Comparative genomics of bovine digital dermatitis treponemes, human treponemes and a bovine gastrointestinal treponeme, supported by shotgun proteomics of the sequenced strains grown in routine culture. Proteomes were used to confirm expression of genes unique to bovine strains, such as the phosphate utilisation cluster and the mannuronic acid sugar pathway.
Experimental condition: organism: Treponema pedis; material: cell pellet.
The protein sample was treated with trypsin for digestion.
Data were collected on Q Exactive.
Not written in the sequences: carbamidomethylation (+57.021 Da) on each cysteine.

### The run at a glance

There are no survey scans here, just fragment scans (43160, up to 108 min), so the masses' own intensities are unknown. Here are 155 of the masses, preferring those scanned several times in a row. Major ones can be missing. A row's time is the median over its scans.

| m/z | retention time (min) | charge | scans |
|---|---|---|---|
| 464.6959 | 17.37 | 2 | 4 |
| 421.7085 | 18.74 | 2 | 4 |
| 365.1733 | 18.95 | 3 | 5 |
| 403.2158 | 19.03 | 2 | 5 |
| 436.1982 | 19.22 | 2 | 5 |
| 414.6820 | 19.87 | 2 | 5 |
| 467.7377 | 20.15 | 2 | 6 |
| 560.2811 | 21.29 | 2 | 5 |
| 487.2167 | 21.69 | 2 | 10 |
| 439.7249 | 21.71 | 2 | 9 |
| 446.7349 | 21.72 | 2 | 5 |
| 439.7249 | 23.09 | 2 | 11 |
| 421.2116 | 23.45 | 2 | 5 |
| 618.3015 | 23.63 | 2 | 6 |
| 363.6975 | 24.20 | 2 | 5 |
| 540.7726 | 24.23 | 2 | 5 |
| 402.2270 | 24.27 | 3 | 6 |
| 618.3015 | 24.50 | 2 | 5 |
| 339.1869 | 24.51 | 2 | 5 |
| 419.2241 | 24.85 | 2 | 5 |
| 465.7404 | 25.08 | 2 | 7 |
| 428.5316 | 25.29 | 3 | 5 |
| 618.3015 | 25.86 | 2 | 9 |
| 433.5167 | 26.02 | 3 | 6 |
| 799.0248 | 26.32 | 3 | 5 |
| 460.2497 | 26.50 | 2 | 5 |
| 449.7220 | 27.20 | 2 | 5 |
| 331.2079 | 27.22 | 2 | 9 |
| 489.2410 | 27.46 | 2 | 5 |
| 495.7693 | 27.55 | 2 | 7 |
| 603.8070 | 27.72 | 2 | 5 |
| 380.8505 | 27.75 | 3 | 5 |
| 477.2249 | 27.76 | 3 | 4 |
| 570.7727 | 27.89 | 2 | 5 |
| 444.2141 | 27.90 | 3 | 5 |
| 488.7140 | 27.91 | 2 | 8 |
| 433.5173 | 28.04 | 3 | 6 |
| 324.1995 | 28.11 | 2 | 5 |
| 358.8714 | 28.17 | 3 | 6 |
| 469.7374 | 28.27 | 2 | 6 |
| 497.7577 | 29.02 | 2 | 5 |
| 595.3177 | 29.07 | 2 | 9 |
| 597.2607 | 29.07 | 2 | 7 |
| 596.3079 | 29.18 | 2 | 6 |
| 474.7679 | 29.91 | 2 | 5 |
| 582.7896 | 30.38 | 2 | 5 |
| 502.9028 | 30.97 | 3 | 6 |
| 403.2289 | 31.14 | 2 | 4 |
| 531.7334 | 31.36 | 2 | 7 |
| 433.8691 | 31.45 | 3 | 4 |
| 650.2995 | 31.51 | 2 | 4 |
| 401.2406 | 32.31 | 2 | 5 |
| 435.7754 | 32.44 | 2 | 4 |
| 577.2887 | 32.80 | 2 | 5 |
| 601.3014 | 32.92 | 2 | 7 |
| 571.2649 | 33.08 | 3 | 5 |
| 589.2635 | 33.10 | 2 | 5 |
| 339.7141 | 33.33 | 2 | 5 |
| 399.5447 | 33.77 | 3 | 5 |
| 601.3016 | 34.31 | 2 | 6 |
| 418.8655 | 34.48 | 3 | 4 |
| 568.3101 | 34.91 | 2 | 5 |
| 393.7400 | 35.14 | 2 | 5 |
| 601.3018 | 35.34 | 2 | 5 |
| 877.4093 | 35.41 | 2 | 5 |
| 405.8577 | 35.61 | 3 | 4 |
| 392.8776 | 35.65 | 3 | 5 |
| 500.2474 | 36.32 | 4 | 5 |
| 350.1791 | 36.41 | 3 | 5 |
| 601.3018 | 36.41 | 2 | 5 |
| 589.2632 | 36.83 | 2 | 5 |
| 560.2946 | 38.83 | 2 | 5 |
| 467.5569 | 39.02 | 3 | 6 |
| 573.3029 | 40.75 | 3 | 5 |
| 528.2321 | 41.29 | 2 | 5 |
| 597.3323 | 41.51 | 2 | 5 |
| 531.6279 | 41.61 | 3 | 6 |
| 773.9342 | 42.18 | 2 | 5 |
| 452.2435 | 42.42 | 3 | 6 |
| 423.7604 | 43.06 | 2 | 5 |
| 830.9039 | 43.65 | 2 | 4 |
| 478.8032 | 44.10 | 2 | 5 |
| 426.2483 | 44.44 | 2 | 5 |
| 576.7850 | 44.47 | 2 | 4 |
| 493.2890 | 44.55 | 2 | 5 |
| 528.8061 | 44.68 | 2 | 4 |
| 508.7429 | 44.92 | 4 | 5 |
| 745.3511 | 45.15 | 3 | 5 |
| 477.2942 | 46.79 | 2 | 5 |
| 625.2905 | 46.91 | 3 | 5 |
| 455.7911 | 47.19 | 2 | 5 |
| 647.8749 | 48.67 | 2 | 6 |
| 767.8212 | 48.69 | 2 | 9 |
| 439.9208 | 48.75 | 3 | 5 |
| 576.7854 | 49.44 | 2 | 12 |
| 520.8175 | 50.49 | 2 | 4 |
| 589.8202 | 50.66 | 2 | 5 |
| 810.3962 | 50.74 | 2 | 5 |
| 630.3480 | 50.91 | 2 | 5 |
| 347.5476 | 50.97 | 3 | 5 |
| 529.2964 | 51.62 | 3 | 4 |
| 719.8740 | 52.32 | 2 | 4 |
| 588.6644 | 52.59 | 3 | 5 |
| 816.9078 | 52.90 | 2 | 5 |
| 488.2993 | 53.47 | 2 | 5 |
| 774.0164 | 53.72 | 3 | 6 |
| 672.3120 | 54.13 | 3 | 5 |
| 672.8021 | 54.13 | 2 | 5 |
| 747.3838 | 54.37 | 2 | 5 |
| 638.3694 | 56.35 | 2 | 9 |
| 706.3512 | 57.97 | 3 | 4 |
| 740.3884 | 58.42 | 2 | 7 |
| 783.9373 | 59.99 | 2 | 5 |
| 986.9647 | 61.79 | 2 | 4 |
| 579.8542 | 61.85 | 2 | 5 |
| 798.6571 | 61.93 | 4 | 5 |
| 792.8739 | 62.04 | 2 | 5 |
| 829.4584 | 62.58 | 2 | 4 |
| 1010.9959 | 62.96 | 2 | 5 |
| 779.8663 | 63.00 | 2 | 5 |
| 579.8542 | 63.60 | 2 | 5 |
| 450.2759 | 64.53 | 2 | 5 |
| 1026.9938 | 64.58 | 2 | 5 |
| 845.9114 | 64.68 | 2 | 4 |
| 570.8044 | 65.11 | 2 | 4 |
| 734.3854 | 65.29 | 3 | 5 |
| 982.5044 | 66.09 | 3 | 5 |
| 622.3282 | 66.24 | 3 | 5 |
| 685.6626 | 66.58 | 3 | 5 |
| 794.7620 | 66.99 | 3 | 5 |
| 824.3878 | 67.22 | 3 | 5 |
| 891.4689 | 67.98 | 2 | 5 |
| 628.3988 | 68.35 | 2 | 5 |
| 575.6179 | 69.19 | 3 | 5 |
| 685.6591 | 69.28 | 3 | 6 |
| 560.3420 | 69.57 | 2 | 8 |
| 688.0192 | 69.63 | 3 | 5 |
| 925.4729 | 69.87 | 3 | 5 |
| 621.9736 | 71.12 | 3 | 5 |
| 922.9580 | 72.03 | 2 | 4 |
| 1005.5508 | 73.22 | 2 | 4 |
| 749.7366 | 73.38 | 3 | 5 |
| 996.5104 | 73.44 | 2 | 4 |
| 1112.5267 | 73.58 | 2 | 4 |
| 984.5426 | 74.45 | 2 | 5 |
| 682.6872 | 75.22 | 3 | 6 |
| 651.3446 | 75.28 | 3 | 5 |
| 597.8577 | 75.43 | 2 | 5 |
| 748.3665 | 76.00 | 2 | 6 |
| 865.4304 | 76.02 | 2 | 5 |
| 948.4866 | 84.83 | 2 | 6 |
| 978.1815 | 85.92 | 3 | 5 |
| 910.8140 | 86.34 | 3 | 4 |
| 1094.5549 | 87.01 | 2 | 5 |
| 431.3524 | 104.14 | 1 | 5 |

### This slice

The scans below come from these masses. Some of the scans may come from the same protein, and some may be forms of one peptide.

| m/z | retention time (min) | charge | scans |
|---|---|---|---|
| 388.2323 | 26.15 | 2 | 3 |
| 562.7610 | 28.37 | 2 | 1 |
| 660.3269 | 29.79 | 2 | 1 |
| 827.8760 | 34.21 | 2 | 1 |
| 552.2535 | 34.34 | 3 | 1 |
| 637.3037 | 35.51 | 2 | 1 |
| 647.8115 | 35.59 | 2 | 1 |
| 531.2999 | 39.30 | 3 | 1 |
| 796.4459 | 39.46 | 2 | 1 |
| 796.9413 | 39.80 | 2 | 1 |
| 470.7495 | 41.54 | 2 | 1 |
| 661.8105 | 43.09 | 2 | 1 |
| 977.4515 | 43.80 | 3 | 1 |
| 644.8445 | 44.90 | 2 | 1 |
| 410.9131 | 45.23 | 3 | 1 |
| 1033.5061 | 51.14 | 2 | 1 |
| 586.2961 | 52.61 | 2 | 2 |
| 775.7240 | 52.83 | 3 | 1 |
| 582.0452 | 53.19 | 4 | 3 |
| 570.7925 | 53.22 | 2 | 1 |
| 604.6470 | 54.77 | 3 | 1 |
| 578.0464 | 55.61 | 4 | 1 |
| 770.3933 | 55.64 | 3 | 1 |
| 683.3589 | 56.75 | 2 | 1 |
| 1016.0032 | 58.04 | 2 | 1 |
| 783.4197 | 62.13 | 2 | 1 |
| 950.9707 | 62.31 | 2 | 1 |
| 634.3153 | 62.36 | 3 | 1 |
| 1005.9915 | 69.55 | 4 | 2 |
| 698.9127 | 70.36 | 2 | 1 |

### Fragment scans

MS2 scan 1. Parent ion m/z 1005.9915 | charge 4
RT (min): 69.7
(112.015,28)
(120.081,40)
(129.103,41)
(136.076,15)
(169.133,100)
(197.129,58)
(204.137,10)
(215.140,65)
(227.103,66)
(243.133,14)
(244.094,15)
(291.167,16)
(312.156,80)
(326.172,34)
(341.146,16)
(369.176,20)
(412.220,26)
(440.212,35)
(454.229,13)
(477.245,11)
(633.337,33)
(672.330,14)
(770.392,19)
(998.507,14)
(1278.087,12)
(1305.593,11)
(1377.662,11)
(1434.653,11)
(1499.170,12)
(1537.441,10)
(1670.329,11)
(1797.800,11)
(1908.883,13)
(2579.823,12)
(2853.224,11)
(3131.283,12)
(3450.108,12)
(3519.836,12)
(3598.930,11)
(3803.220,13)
Assignments:
ion	m/z
y2	204.137
y3	291.167
y4	477.245
y6	633.337
y7	770.392
y22²⁺	1278.087
y29²⁺	1670.329
b2	243.133
y1-H2O	129.103
a2	215.140
internal DGA	244.094
internal PVD	312.156
internal PEV	326.172
internal DGAP	341.146
internal PVDG	369.176
internal PVDGA	440.212
internal PEVQ	454.229
internal PEVQFA	672.330
imm F	120.081
imm Y	136.076
Plausible peptides: {"ELPVDGAPEVQFAITSDDKVIEAYEFCNLHGVWSGK": 0.60}

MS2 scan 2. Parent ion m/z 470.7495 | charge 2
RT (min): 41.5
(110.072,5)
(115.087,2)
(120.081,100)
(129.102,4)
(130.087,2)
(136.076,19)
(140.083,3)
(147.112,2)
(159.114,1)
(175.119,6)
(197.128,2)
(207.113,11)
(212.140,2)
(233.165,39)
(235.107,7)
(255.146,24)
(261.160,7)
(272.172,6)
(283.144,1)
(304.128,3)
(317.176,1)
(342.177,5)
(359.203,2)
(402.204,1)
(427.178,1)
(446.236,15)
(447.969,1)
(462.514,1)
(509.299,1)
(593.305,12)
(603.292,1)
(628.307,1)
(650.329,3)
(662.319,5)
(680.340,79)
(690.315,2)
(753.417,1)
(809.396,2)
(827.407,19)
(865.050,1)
Assignments:
ion	m/z
y1	175.119
y2	272.172
y3	359.203
y4	446.236
y5	593.305
y6	680.340
y7	827.407
b2	261.160
y2-NH3	255.146
y3-NH3	342.177
y7-H2O	809.396
a2	233.165
internal FS-CO	207.113
internal FS	235.107
imm F	120.081
Plausible peptides: {"LFSFSSPR": 0.99}

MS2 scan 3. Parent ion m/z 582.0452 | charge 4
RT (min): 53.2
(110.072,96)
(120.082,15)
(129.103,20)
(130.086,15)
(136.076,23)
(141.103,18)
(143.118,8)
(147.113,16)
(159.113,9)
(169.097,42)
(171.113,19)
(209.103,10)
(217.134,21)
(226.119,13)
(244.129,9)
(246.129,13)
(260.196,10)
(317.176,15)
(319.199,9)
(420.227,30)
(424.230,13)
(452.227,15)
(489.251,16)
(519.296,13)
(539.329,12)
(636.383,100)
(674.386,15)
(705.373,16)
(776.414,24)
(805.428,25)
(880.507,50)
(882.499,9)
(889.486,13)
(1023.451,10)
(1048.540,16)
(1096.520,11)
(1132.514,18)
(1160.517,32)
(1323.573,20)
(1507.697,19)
Assignments:
ion	m/z
y1	147.113
y2	260.196
y3	420.227
y4	519.296
y5	705.373
y6	776.414
y7	889.486
b2	171.113
y1-H2O	129.103
y1-NH3	130.086
a2	143.118
internal GSV-H2O	226.119
internal GSV	244.129
imm H	110.072
imm Y	136.076
Plausible peptides: {"IGSVAHPM(ox)TPEHYIAWVCLK": 0.90}

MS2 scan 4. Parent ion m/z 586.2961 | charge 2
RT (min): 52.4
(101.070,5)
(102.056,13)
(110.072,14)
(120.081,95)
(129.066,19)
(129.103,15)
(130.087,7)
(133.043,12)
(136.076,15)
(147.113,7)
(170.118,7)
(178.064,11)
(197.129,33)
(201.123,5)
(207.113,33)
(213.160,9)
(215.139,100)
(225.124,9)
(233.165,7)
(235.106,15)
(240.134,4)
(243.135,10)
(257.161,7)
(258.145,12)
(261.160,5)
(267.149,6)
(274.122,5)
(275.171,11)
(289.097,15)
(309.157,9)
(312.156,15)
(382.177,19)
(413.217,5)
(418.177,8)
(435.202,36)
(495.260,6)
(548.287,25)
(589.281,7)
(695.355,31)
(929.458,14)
Assignments:
ion	m/z
y1	147.113
y2	275.171
y3	435.202
y4	548.287
y5	695.355
y7	929.458
b2	243.135
y1-H2O	129.103
y1-NH3	130.087
y2-H2O	257.161
y2-NH3	258.145
y3-NH3	418.177
b2-H2O	225.124
b3-H2O	312.156
a1	102.056
a2	215.139
internal IS	201.123
internal SF-CO	207.113
internal FL-CO	233.165
internal SF	235.106
internal FL	261.160
internal LC	274.122
internal CQ	289.097
internal SFF	382.177
internal ISFF	495.260
imm Q	101.070
imm F	120.081
imm C(cam)	133.043
Plausible peptides: {"EISFFLCQK": 0.99}

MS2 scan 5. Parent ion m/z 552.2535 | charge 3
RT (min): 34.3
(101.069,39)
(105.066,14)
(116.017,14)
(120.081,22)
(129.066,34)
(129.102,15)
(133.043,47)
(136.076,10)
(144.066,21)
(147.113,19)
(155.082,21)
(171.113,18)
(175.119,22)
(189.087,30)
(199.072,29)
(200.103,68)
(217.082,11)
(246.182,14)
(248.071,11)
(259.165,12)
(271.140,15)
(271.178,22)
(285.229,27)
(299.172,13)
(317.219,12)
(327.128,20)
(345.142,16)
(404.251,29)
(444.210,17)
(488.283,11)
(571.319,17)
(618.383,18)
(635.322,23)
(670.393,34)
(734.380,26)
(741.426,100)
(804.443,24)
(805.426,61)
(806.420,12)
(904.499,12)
Assignments:
ion	m/z
y1	147.113
y2	246.182
y3	317.219
y4	404.251
y6	618.383
y8	804.443
b2	217.082
b3	345.142
b4	444.210
y1-H2O	129.102
b2-H2O	199.072
b3-H2O	327.128
a2	189.087
imm C(cam)	133.043
Plausible peptides: {"DTQVSCCGETLSAVK": 0.99}
Apparently also in the isolation window: AGAVAVM(ox)ALER, charge 2, m/z 552.30; its peaks: b2 129.066, y1 175.119, b3 200.103, b4 299.172, y4 488.283, y5 635.322, y7 805.426, y8 904.499

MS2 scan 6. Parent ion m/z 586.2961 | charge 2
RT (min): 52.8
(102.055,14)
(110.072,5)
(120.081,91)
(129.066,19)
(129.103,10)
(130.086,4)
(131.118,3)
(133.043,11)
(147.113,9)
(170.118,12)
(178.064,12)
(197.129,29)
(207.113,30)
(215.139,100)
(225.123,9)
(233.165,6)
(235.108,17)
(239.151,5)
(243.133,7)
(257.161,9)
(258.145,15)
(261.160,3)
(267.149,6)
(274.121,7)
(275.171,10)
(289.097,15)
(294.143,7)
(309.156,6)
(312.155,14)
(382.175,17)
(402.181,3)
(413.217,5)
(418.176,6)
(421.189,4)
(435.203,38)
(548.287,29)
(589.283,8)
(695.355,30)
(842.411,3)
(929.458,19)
The same precursor as scan 4 and at about the same time. Recurring here: that scan's b2, y1, y2, y3, y4, y5 and y7.
Assignments:
ion	m/z
y1	147.113
y2	275.171
y3	435.203
y4	548.287
y5	695.355
y7	929.458
b2	243.133
y1-H2O	129.103
y1-NH3	130.086
y2-H2O	257.161
y2-NH3	258.145
y3-NH3	418.176
b2-H2O	225.123
b3-H2O	312.155
a1	102.055
a2	215.139
internal SF-CO	207.113
internal FL-CO	233.165
internal SF	235.108
internal FL	261.160
internal LC	274.121
internal CQ	289.097
internal SFF	382.175
internal LCQ	402.181
internal FLC	421.189
imm F	120.081
imm C(cam)	133.043
Plausible peptides: {"EISFFLCQK": 0.99}

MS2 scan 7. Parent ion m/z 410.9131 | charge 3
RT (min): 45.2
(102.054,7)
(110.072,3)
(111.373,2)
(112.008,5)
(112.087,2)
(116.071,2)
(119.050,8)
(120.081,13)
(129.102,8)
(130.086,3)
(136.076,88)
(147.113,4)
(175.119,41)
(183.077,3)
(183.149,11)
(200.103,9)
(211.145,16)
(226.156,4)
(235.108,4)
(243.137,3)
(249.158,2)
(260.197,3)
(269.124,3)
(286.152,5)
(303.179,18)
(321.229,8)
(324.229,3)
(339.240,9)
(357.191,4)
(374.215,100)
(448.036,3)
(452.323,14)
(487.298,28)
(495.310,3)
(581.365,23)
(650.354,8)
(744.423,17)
Assignments:
ion	m/z
y1	175.119
y2	303.179
y3	374.215
y4	487.298
y5	650.354
b2	226.156
b3	339.240
b4	452.323
b5	581.365
b6	744.423
y2-NH3	286.152
y3-NH3	357.191
b3-H2O	321.229
internal PL-CO	183.149
internal AQ	200.103
internal PL	211.145
internal PLL	324.229
imm E	102.054
imm R-NH3	112.087
imm Y	136.076
Plausible peptides: {"KPLLEYIAQR": 0.99}

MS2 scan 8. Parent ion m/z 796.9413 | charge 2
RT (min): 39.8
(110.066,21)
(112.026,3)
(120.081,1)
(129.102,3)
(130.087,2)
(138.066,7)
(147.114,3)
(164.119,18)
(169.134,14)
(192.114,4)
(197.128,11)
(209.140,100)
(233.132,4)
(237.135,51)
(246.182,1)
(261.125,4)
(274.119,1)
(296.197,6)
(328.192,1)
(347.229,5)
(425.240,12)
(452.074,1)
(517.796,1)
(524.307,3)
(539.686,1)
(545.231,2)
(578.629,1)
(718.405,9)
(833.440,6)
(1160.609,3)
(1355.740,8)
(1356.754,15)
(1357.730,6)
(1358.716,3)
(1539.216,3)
Assignments:
ion	m/z
y1	147.114
y2	246.182
y3	347.229
y7	718.405
y8	833.440
y11	1160.609
y13	1356.754
b2	237.135
y1-H2O	129.102
y1-NH3	130.087
a2	209.140
internal VP-CO	169.134
internal VP	197.128
internal VPV	296.197
internal PVVE	425.240
internal PVVEV	524.307
Plausible peptides: {"HVPVVEVN(deam)GNTVTVK": 0.98}

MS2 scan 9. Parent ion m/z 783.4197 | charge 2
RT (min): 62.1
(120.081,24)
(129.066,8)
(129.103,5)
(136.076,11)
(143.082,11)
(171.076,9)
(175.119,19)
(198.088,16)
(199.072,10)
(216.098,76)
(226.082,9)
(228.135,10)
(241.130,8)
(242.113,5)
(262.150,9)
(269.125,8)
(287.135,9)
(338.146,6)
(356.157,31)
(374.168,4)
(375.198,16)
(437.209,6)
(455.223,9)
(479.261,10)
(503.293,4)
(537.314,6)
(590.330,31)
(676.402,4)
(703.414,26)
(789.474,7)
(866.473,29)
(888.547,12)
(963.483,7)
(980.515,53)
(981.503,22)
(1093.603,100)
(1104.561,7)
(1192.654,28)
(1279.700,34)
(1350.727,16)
Assignments:
ion	m/z
y1	175.119
y2	262.150
y4	503.293
y5	590.330
y6	703.414
y7	866.473
y8	980.515
y9	1093.603
y11	1279.700
y12	1350.727
b2	216.098
b3	287.135
b4	374.168
y8-NH3	963.483
b2-H2O	198.088
b2-NH3	199.072
b3-H2O	269.125
b4-H2O	356.157
b5-H2O	455.223
internal LN	228.135
imm Y	136.076
Plausible peptides: {"NTASVLNYLSQLSR": 0.99}

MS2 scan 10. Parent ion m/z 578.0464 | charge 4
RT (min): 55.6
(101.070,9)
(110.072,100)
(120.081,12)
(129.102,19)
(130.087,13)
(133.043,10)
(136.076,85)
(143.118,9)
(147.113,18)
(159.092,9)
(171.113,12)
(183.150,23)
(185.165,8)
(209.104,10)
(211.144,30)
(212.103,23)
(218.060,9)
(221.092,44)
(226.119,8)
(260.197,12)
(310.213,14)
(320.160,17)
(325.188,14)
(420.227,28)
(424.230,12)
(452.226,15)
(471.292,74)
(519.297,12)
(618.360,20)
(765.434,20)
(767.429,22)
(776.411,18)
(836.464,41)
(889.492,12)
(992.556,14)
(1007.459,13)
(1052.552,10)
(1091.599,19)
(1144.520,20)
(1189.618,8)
Relative to scan 3, this peptide measures about 16.00 Da lighter. Recurring here: that scan's b2, y1, y2, y3, y4, y6 and y7.
Assignments:
ion	m/z
y1	147.113
y2	260.197
y3	420.227
y4	519.297
y6	776.411
y7	889.492
y8	1052.552
y9	1189.618
b2	171.113
y1-H2O	129.102
y1-NH3	130.087
a2	143.118
imm H	110.072
imm C(cam)	133.043
imm Y	136.076
imm W	159.092
Plausible peptides: {"IGSVAHPMTPEHYIAWVCLK": 0.90}
Apparently also in the isolation window: YGVAFFPNLK, charge 2, m/z 578.32; its peaks: b2 221.092, b3 320.160, y4 471.292, y5 618.360, y6 765.434, y7 836.464, y9 992.556

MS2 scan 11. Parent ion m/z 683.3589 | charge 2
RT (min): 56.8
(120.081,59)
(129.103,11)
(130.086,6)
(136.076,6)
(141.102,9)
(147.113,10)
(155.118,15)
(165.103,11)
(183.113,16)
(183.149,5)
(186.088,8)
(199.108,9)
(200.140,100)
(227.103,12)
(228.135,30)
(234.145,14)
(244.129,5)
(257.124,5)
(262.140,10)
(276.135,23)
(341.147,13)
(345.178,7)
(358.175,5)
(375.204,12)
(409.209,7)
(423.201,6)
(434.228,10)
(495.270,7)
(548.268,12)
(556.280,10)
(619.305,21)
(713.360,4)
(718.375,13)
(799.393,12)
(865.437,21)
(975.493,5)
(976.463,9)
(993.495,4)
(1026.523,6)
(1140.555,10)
Assignments:
ion	m/z
y1	147.113
y2	262.140
y3	409.209
y4	556.280
y7	799.393
y9	1026.523
y1-H2O	129.103
y1-NH3	130.086
y2-H2O	244.129
a2	183.149
internal PEN	341.147
imm F	120.081
Plausible peptides: {"LPENLSGVFFDK": 0.99}
Apparently also in the isolation window: NIFQFVANAESK, charge 2, m/z 684.35; its peaks: b2 228.135, y2 234.145, b3 375.204, y4 434.228, y5 548.268, y6 619.305, y7 718.375, y8 865.437, y9 993.495

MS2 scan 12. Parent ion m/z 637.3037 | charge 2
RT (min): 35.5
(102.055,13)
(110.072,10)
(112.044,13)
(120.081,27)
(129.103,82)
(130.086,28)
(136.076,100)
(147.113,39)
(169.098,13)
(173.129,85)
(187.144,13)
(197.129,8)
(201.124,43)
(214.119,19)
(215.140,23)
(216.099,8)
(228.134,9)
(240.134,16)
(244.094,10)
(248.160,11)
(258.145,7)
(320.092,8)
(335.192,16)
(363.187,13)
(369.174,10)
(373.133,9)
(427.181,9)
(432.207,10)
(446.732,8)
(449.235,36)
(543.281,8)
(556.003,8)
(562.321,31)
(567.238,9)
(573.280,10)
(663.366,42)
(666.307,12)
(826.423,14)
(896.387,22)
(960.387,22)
Assignments:
ion	m/z
y1	147.113
y3	363.187
y5	567.238
y8	960.387
b2	201.124
y1-H2O	129.103
y1-NH3	130.086
y2-H2O	258.145
y6-CH4SO	666.307
a2	173.129
imm E	102.055
imm Y	136.076
Plausible peptides: {"SLITEYGM(ox)SEK": 0.70}

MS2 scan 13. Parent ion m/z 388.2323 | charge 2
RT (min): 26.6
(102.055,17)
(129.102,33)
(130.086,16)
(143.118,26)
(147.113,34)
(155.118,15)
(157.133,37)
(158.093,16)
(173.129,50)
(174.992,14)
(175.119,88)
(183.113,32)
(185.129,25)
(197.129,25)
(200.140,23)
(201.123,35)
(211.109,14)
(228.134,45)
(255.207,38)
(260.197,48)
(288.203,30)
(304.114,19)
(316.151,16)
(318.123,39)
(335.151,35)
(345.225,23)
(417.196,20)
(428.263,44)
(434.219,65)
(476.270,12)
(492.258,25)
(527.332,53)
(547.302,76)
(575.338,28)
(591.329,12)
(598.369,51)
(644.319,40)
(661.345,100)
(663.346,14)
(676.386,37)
Assignments:
ion	m/z
y1	147.113
y2	260.197
y4	476.270
y5	575.338
y6	676.386
b2	201.123
y1-H2O	129.102
y1-NH3	130.086
b2-H2O	183.113
a2	173.129
internal VTD	316.151
internal TVTD	417.196
Plausible peptides: {"VTVTDLK": 0.99}

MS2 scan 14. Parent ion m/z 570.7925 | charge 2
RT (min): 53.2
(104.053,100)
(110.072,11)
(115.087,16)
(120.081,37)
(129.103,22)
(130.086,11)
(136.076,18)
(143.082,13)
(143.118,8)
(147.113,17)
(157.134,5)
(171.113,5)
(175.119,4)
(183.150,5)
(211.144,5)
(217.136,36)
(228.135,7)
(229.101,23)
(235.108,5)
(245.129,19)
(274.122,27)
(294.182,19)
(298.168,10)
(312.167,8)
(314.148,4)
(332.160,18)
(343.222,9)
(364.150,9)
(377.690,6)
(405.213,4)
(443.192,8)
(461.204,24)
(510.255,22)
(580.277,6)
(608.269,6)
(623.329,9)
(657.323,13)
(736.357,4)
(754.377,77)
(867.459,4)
Assignments:
ion	m/z
y1	147.113
y2	294.182
y4	510.255
y5	657.323
y6	754.377
y6²⁺	377.690
y7	867.459
b2	143.082
b3	274.122
y1-H2O	129.103
y1-NH3	130.086
y3-H2O	405.213
a2	115.087
internal IP-CO	183.150
internal IP	211.144
internal MI-CO	217.136
internal FS	235.108
internal MI	245.129
internal PFS-H2O	314.148
internal PFS	332.160
internal FSE	364.150
internal PFSE	461.204
internal PFSEF	608.269
imm M	104.053
imm F	120.081
Plausible peptides: {"AAMIPFSEFK": 0.99}

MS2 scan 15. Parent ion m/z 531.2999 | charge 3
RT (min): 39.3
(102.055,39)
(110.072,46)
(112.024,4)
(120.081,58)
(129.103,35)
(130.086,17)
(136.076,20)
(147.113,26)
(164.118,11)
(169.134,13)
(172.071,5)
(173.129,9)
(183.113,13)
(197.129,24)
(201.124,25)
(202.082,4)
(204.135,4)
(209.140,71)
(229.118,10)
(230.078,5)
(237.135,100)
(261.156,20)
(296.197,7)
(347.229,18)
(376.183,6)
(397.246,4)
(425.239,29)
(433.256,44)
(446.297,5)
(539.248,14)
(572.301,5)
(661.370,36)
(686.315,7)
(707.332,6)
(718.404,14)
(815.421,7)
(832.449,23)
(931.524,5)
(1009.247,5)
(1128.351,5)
Compared with scan 8, the neutral mass is about 0.99 Da lighter. Shared peaks include that scan's b2, y1, y3 and y7. Shifted by that mass: scan 8's y8 to 832.449.
Assignments:
ion	m/z
y1	147.113
y3	347.229
y4	446.297
y7	718.404
y8	832.449
y9	931.524
b2	237.135
b4	433.256
b6	661.370
y1-H2O	129.103
y1-NH3	130.086
y8-NH3	815.421
a2	209.140
internal VP-CO	169.134
internal NG	172.071
internal TV-CO	173.129
internal TV-H2O	183.113
internal VP	197.129
internal TV	201.124
internal VE	229.118
internal VPV	296.197
internal PVVE	425.239
imm E	102.055
imm H	110.072
Plausible peptides: {"HVPVVEVNGNTVTVK": 0.99}
Apparently also in the isolation window: NDFFYDGGK, charge 2, m/z 531.73; its peaks: y2 204.135, b2 230.078, y3 261.156, y4 376.183, y5 539.248, y6 686.315

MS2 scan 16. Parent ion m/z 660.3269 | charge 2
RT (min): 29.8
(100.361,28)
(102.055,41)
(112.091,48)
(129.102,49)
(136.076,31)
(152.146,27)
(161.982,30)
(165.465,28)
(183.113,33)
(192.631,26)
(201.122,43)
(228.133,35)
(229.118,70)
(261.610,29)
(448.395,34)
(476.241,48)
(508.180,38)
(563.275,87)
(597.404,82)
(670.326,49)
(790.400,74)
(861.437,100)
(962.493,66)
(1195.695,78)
Assignments:
ion	m/z
y4	476.241
y5	563.275
y7	790.400
y8	861.437
y9	962.493
b2	229.118
a2	201.122
internal NL	228.133
imm E	102.055
Plausible peptides: {"LDETANLSETAR": 0.99}

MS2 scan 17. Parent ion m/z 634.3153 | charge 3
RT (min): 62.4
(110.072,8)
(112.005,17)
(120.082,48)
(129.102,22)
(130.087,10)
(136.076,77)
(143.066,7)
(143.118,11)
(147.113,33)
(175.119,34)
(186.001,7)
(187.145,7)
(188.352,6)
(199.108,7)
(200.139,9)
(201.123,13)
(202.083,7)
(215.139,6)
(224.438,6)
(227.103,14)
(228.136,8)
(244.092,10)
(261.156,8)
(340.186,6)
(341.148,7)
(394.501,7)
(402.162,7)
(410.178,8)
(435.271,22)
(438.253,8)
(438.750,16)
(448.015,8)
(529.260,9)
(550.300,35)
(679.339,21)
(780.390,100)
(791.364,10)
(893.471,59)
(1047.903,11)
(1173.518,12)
Assignments:
ion	m/z
y1	175.119
y3	435.271
y4	550.300
y5	679.339
y6	780.390
y7	893.471
b4	402.162
internal LT-CO	187.145
internal SN	202.083
internal LT	215.139
internal NE	244.092
imm F	120.082
imm Y	136.076
Plausible peptides: {"ASNEYTTAGILTEDFLR": 0.90}

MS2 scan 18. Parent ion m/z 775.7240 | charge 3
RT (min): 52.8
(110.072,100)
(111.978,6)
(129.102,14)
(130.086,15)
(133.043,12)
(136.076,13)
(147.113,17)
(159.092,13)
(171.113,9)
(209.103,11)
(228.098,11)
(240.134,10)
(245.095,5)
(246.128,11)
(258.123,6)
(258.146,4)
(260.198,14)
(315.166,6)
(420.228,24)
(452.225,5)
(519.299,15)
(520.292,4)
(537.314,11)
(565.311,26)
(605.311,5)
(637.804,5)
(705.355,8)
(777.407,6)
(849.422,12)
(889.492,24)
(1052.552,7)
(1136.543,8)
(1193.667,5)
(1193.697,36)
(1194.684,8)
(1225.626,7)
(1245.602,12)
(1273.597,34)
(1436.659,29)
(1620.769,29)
Same neutral mass as scan 3, in a different charge state and at about the same time. Recurring here: scan 3's b2, y1, y2, y3, y4 and y7.
Assignments:
ion	m/z
y1	147.113
y2	260.198
y3	420.228
y4	519.299
y7	889.492
y8	1052.552
b2	171.113
b3	258.146
b6	565.311
b11	1136.543
b12	1273.597
b13	1436.659
b15	1620.769
y1-H2O	129.102
y1-NH3	130.086
b3-H2O	240.134
a6	537.314
a12	1245.602
internal AH	209.103
internal PM(ox)	245.095
internal AW	258.123
internal GSVA	315.166
imm H	110.072
imm C(cam)	133.043
imm Y	136.076
imm W	159.092
Plausible peptides: {"IGSVAHPM(ox)TPEHYIAWVCLK": 0.99}

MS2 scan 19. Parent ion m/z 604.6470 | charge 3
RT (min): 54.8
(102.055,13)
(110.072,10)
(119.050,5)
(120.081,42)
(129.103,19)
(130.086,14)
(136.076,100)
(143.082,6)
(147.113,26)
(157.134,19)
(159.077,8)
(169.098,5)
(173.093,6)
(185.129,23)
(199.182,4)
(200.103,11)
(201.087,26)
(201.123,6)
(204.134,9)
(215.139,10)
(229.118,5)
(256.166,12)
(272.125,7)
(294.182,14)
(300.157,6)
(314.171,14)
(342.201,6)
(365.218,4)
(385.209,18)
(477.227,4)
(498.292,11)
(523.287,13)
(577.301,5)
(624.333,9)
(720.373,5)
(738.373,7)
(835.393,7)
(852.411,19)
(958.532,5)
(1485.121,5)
Assignments:
ion	m/z
y1	147.113
y2	294.182
y3	365.218
y5	523.287
y6	624.333
y7	738.373
y8	852.411
b2	185.129
b3	256.166
b4	385.209
b5	498.292
y1-H2O	129.103
y1-NH3	130.086
y7-H2O	720.373
y8-NH3	835.393
a2	157.134
internal AA	143.082
internal TG	159.077
internal TA	173.093
internal AE	201.087
internal ID-CO	201.123
internal ID	229.118
internal AAE	272.125
internal IDA	300.157
internal AEI	314.171
internal IID	342.201
imm E	102.055
imm F	120.081
imm Y	136.076
Plausible peptides: {"LAAEIIDAYNNTGTAFK": 0.65, "LAAELIDAYNNTGTAFK": 0.30}
I/L variants: identical fragment masses.

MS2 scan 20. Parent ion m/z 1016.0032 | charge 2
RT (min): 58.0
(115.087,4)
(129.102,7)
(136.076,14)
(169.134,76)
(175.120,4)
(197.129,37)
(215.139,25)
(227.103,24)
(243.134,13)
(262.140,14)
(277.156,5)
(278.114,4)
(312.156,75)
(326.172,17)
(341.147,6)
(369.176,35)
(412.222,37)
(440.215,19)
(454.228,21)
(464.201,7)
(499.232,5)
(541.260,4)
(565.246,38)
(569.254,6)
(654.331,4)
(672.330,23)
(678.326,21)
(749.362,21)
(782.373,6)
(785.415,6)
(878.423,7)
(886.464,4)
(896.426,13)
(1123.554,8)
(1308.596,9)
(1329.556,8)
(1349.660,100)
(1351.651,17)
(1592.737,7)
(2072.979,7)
Assignments:
ion	m/z
y2	262.140
y4	464.201
y5	565.246
y6	678.326
y7	749.362
y8	896.426
y10	1123.554
y12	1349.660
y15	1592.737
b2	243.134
y1-H2O	129.102
y8-H2O	878.423
a2	215.139
internal PVD	312.156
internal PEV	326.172
internal DGAP	341.147
internal PVDG	369.176
internal PVDGA	440.215
internal PEVQ	454.228
internal PEVQFA	672.330
Plausible peptides: {"ELPVDGAPEVQFAITSDDK": 0.99}

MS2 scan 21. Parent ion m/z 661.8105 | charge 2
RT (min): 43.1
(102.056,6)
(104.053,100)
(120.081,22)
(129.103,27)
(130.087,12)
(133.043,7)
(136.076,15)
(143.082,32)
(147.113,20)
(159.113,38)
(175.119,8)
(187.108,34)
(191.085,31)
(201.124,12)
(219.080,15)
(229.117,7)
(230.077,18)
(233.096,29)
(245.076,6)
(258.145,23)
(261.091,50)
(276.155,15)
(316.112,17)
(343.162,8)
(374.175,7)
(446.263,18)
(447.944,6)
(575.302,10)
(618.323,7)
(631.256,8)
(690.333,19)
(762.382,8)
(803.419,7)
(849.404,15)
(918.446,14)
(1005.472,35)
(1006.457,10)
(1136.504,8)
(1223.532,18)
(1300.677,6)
Assignments:
ion	m/z
y1	147.113
y2	276.155
y4	446.263
y5	575.302
y6	690.333
y7	803.419
y8	918.446
y9	1005.472
y10	1136.504
y11	1223.532
b2	187.108
y1-H2O	129.103
y1-NH3	130.087
y2-H2O	258.145
a2	159.113
internal SM-CO	191.085
internal DL-CO	201.124
internal SM	219.080
internal DL	229.117
internal DE	245.076
internal DEA	316.112
imm E	102.056
imm M	104.053
Plausible peptides: {"VSMSDLDEAVEK": 0.99}

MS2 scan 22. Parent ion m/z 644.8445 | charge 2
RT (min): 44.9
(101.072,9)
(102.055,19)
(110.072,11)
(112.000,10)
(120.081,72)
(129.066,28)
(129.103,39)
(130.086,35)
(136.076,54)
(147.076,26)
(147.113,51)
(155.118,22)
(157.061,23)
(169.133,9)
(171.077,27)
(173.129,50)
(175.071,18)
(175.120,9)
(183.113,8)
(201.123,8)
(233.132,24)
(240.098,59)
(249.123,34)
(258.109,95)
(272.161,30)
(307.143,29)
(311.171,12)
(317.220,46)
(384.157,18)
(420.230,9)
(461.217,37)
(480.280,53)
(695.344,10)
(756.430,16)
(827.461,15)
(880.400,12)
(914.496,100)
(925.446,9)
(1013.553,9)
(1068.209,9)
Assignments:
ion	m/z
y1	147.113
y3	317.220
y4	480.280
y6	756.430
y7	827.461
y8	914.496
y9	1013.553
b2	175.071
y1-H2O	129.103
y1-NH3	130.086
b2-H2O	157.061
b3-H2O	258.109
a2	147.076
internal TV-CO	173.129
internal TV-H2O	183.113
internal TV	201.123
internal SAL	272.161
internal YYG	384.157
imm Y	136.076
Plausible peptides: {"SSTVSALYYGLK": 0.75, "SSTVSAIYYGLK": 0.25}
I/L variants: identical fragment masses.

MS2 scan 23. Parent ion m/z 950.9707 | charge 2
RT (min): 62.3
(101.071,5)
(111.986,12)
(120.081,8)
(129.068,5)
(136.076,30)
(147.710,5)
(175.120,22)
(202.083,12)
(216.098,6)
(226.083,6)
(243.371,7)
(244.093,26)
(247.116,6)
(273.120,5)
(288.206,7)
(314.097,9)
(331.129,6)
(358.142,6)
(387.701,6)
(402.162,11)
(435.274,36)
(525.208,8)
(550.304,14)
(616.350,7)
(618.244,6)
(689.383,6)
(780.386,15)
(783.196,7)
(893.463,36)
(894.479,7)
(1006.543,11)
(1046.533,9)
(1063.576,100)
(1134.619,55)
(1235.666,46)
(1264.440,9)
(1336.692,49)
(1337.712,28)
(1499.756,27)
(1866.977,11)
Same neutral mass as scan 17, in a different charge state and at about the same time. Shared peaks include scan 17's b4, y1, y3, y4, y6 and y7.
Assignments:
ion	m/z
y1	175.120
y2	288.206
y3	435.274
y4	550.304
y6	780.386
y7	893.463
y8	1006.543
y9	1063.576
y10	1134.619
y11	1235.666
y12	1336.692
y13	1499.756
b3	273.120
b4	402.162
y9-NH3	1046.533
internal SN	202.083
internal NE-CO	216.098
internal NE-H2O	226.083
internal NE	244.093
imm F	120.081
imm Y	136.076
Plausible peptides: {"ASNEYTTAGILTEDFLR": 0.99}

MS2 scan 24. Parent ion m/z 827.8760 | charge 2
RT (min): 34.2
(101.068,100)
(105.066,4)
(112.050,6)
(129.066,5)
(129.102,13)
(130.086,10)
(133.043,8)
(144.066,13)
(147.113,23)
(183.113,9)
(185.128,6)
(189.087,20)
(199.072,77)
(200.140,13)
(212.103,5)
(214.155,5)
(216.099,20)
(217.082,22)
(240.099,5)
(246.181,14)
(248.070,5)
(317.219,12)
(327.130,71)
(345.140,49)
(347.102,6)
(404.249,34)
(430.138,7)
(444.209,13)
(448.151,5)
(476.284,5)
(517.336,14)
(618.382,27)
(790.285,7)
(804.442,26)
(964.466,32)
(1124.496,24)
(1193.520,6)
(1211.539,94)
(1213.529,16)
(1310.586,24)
Same neutral mass as scan 5, in a different charge state and at about the same time. Recurring here: that scan's b3, b4, y1, y2, y3, y4, y6 and y8.
Assignments:
ion	m/z
y1	147.113
y2	246.181
y3	317.219
y4	404.249
y5	517.336
y6	618.382
y8	804.442
y9	964.466
y10	1124.496
y11	1211.539
b2	217.082
b3	345.140
b4	444.209
y1-H2O	129.102
y1-NH3	130.086
y11-H2O	1193.520
b2-H2O	199.072
b3-H2O	327.130
a2	189.087
internal SC	248.070
internal CGE	347.102
internal CGET	448.151
imm C(cam)	133.043
Plausible peptides: {"DTQVSCCGETLSAVK": 0.99}

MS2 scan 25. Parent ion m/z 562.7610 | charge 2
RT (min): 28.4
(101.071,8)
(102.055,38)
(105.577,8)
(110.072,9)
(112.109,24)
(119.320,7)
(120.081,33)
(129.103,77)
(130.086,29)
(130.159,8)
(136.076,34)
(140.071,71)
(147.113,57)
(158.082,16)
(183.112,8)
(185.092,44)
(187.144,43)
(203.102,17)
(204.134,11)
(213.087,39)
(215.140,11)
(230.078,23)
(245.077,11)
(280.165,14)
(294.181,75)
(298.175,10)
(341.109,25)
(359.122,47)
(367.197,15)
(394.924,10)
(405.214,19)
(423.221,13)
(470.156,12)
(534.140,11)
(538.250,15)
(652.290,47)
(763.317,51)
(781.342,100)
Assignments:
ion	m/z
y1	147.113
y2	294.181
y3	423.221
y4	538.250
y5	652.290
y6	781.342
y1-H2O	129.103
y1-NH3	130.086
y3-H2O	405.214
y6-H2O	763.317
b2-H2O	213.087
a1	102.055
a2	203.102
internal TI-CO	187.144
internal TI	215.140
internal ND	230.078
internal DE	245.077
internal END-H2O	341.109
internal END	359.122
imm F	120.081
Plausible peptides: {"ETIENDEFK": 0.99}

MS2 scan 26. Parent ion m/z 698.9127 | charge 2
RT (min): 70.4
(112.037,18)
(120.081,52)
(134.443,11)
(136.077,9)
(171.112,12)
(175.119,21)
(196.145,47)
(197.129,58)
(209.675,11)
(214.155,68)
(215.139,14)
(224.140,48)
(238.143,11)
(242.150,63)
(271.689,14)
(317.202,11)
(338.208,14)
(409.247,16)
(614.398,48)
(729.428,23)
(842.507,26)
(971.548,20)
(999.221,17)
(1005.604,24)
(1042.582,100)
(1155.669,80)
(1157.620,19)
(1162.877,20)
Assignments:
ion	m/z
y1	175.119
y6	614.398
y7	729.428
y8	842.507
y9	971.548
y10	1042.582
y11	1155.669
b2	242.150
b2-H2O	224.140
b3-NH3	338.208
b4-NH3	409.247
a2	214.155
internal LG	171.112
Plausible peptides: {"QLIAEIDVLLGGR": 0.90, "QLLAEIDVLLGGR": 0.05}
I/L variants: identical fragment masses.

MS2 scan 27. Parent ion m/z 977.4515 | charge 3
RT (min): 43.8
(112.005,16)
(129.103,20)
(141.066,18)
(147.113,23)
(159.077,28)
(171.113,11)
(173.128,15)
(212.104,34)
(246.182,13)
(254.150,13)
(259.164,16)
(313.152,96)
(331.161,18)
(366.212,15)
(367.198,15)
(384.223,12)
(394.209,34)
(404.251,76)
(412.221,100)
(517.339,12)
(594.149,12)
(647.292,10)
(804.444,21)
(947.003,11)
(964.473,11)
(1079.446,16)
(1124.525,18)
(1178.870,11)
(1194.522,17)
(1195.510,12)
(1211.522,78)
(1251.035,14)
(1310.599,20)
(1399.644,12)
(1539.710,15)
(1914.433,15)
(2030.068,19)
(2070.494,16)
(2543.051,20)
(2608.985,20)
Compared with scan 5, this peptide measures about 1275.59 Da heavier. The peaks in common include that scan's y1, y2, y4 and y8.
Assignments:
ion	m/z
y1	147.113
y2	246.182
y4	404.251
y5	517.339
y8	804.444
y9	964.473
y10	1124.525
y11	1211.522
y12	1310.599
y14	1539.710
y21²⁺	1194.522
b2	159.077
b4	331.161
y1-H2O	129.103
y8-NH3²⁺	394.209
y12-NH3²⁺	647.292
b2-H2O	141.066
b3-H2O	212.104
b4-H2O	313.152
b5-H2O	412.221
internal IG	171.113
Plausible peptides: {"GTATVIGLDCCKDTQVSCCGETLSAVK": 0.99}

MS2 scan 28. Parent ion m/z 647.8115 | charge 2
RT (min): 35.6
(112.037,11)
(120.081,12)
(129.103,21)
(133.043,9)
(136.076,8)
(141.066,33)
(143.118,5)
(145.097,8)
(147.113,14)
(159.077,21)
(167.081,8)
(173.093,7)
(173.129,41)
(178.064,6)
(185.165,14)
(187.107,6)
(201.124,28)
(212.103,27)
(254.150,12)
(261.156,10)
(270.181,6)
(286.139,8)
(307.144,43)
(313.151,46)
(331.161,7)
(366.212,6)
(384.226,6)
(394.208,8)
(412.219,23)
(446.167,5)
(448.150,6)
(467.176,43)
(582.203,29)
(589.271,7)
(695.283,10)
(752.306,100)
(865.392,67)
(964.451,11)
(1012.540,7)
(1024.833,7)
Relative to scan 27, the neutral mass is about 1635.72 Da lighter. The peaks in common include that scan's b2, b4 and y1.
Assignments:
ion	m/z
y1	147.113
y2	307.144
y3	467.176
y4	582.203
y5	695.283
y6	752.306
y7	865.392
y8	964.451
b2	159.077
b4	331.161
y1-H2O	129.103
b2-H2O	141.066
b3-H2O	212.103
b4-H2O	313.151
b5-H2O	412.219
internal TA-CO	145.097
internal TA	173.093
internal TV-CO	173.129
internal TV	201.124
internal VIG	270.181
internal GLD	286.139
imm C(cam)	133.043
Plausible peptides: {"GTATVIGLDCCK": 0.99}

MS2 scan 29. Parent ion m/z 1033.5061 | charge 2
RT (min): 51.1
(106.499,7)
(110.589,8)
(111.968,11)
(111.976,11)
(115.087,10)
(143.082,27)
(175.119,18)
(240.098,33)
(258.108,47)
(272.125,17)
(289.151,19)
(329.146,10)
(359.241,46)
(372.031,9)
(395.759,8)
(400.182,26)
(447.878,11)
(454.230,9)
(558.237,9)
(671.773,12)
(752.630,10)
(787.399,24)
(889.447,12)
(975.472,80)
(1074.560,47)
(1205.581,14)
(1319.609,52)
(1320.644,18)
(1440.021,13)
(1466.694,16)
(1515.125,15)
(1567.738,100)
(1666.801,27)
Assignments:
ion	m/z
y1	175.119
y3	359.241
y8	787.399
y10	975.472
y11	1074.560
y12	1205.581
y14	1466.694
y15	1567.738
y16	1666.801
b2	143.082
b3	272.125
b4	400.182
y17-NH3²⁺	889.447
b13-NH3	1319.609
a2	115.087
internal EQ-H2O	240.098
internal EQ	258.108
internal AEQ	329.146
Plausible peptides: {"AAEQVTFNMVSTGAANDLAR": 0.99}

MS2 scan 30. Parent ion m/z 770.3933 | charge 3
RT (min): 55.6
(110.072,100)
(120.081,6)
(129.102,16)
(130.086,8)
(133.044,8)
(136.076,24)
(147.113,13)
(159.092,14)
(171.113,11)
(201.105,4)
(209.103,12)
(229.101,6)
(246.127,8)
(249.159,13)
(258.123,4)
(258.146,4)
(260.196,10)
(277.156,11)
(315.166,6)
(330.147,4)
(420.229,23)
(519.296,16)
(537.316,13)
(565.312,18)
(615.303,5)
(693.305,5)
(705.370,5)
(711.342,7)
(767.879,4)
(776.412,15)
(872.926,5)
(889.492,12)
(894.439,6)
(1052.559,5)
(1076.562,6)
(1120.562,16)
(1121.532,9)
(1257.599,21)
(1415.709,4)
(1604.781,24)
The same neutral mass as scan 10, in a different charge state and at about the same time. Shared peaks include that scan's b2, y1, y2, y3, y4, y6, y7 and y8.
Assignments:
ion	m/z
y1	147.113
y2	260.196
y3	420.229
y4	519.296
y5	705.370
y6	776.412
y7	889.492
y8	1052.559
y11	1415.709
y14²⁺	872.926
b2	171.113
b3	258.146
b6	565.312
b9	894.439
b11	1120.562
b12	1257.599
b15	1604.781
y1-H2O	129.102
y1-NH3	130.086
a6	537.316
internal PM-CO	201.105
internal AH	209.103
internal PM	229.101
internal YI-CO	249.159
internal AW	258.123
internal YI	277.156
internal GSVA	315.166
internal PMT	330.147
internal PMTPEH	693.305
internal PEHYIA	711.342
imm H	110.072
imm C(cam)	133.044
imm Y	136.076
imm W	159.092
Plausible peptides: {"IGSVAHPMTPEHYIAWVCLK": 0.99}

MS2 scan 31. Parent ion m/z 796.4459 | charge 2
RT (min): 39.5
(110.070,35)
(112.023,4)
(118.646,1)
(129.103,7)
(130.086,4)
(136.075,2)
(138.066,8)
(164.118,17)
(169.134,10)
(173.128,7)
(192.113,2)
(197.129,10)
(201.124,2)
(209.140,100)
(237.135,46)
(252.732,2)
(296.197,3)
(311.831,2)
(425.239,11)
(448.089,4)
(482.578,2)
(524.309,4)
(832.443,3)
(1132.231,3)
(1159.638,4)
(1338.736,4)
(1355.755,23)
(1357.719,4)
Compared with scan 8, the neutral mass is about 0.99 Da lighter. The peaks in common include scan 8's b2. Moved by the same mass: that scan's y8 to 832.443, y11 to 1159.638, y13 to 1355.755.
Assignments:
ion	m/z
y8	832.443
y11	1159.638
y13	1355.755
b2	237.135
y1-H2O	129.103
y1-NH3	130.086
y13-NH3	1338.736
a2	209.140
internal VP-CO	169.134
internal TV-CO	173.128
internal VP	197.129
internal TV	201.124
internal VPV	296.197
internal PVVE	425.239
internal PVVEV	524.309
imm H	110.070
Plausible peptides: {"HVPVVEVNGNTVTVK": 0.60}

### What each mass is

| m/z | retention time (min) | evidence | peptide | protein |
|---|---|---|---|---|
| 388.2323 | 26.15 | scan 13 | VTVTDLK | murD |
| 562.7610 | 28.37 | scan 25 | ETIENDEFK | ATP-dependent zinc metalloprotease FtsH (S6A269) |
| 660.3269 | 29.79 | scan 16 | LDETANLSETAR | ATP-dependent zinc metalloprotease FtsH (S6A269) |
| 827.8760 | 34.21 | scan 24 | DTQVSCCGETLSAVK | Desulfoferrodoxin/neelaredoxin (S6A7S0) |
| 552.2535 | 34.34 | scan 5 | DTQVSCCGETLSAVK | Desulfoferrodoxin/neelaredoxin (S6A7S0) |
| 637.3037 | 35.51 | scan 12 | SLITEYGM(ox)SEK (uncertain) | ATP-dependent zinc metalloprotease FtsH (S6A269), if the peptide is right |
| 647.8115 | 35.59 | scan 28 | GTATVIGLDCCK | Desulfoferrodoxin/neelaredoxin (S6A7S0) |
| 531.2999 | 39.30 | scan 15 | HVPVVEVNGNTVTVK | Desulfoferrodoxin/neelaredoxin (S6A7S0) |
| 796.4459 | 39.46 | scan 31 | HVPVVEVNGNTVTVK (uncertain) | Desulfoferrodoxin/neelaredoxin (S6A7S0), if the peptide is right |
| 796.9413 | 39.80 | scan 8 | HVPVVEVN(deam)GNTVTVK | Desulfoferrodoxin/neelaredoxin (S6A7S0) |
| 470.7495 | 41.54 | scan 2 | LFSFSSPR | ATP-dependent zinc metalloprotease FtsH (S6A269) |
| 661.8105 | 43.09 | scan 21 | VSMSDLDEAVEK | ATP-dependent zinc metalloprotease FtsH (S6A269) |
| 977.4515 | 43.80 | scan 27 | GTATVIGLDCCKDTQVSCCGETLSAVK | Desulfoferrodoxin/neelaredoxin (S6A7S0) |
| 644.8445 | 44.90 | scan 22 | SSTVSALYYGLK (I or L uncertain) | murD |
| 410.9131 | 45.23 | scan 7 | KPLLEYIAQR | ATP-dependent zinc metalloprotease FtsH (S6A269) |
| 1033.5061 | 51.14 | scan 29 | AAEQVTFNMVSTGAANDLAR | ATP-dependent zinc metalloprotease FtsH (S6A269) |
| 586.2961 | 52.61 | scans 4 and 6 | EISFFLCQK | Desulfoferrodoxin/neelaredoxin (S6A7S0) |
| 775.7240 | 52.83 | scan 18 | IGSVAHPM(ox)TPEHYIAWVCLK | Desulfoferrodoxin/neelaredoxin (S6A7S0) |
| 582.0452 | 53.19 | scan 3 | IGSVAHPM(ox)TPEHYIAWVCLK | Desulfoferrodoxin/neelaredoxin (S6A7S0) |
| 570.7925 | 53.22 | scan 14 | AAMIPFSEFK | ATP-dependent zinc metalloprotease FtsH (S6A269) |
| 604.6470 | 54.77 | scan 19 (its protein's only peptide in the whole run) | LAAEIIDAYNNTGTAFK (I or L uncertain) | rpsG (rests on one peptide) |
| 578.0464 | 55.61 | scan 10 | IGSVAHPMTPEHYIAWVCLK | Desulfoferrodoxin/neelaredoxin (S6A7S0) |
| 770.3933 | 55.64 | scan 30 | IGSVAHPMTPEHYIAWVCLK | Desulfoferrodoxin/neelaredoxin (S6A7S0) |
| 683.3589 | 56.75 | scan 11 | LPENLSGVFFDK | murD |
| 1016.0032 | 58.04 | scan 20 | ELPVDGAPEVQFAITSDDK | Desulfoferrodoxin/neelaredoxin (S6A7S0) |
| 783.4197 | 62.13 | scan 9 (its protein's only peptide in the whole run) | NTASVLNYLSQLSR | Uncharacterized protein (S6A3D8) (rests on one peptide) |
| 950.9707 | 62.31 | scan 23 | ASNEYTTAGILTEDFLR | ATP-dependent zinc metalloprotease FtsH (S6A269) |
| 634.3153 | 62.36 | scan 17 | ASNEYTTAGILTEDFLR | ATP-dependent zinc metalloprotease FtsH (S6A269) |
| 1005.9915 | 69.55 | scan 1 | ELPVDGAPEVQFAITSDDKVIEAYEFCNLHGVWSGK (uncertain) | Desulfoferrodoxin/neelaredoxin (S6A7S0), if the peptide is right |
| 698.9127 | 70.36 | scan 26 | QLIAEIDVLLGGR | ATP-dependent zinc metalloprotease FtsH (S6A269) |

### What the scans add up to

- Scans 2, 7, 14, 16, 17, 21, 23, 25, 26 and 29: 9 peptides of ATP-dependent zinc metalloprotease FtsH (sH, S6A269, Treponema pedis). These scans cover residues 63-72, 107-131, 394-405, 434-445, 516-548, 621-630 and 635-643 of its 675 residues. Scan 12 may belong here too.
- Scans 3, 4, 5, 6, 8, 10, 15, 18, 20, 24, 27, 28 and 30: 7 peptides of Desulfoferrodoxin/neelaredoxin (TPE_0071, S6A7S0, Treponema pedis). These scans cover residues 4-39, 50-84 and 93-111 of its 128 residues. Scans 1 and 31 may belong here too.
- Scans 11, 13 and 22: 3 peptides of UDP-N-acetylmuramoylalanine--D-glutamate ligase (murD, S5ZZA0, Treponema pedis). These scans cover residues 113-119, 200-211 and 327-338 of its 540 residues.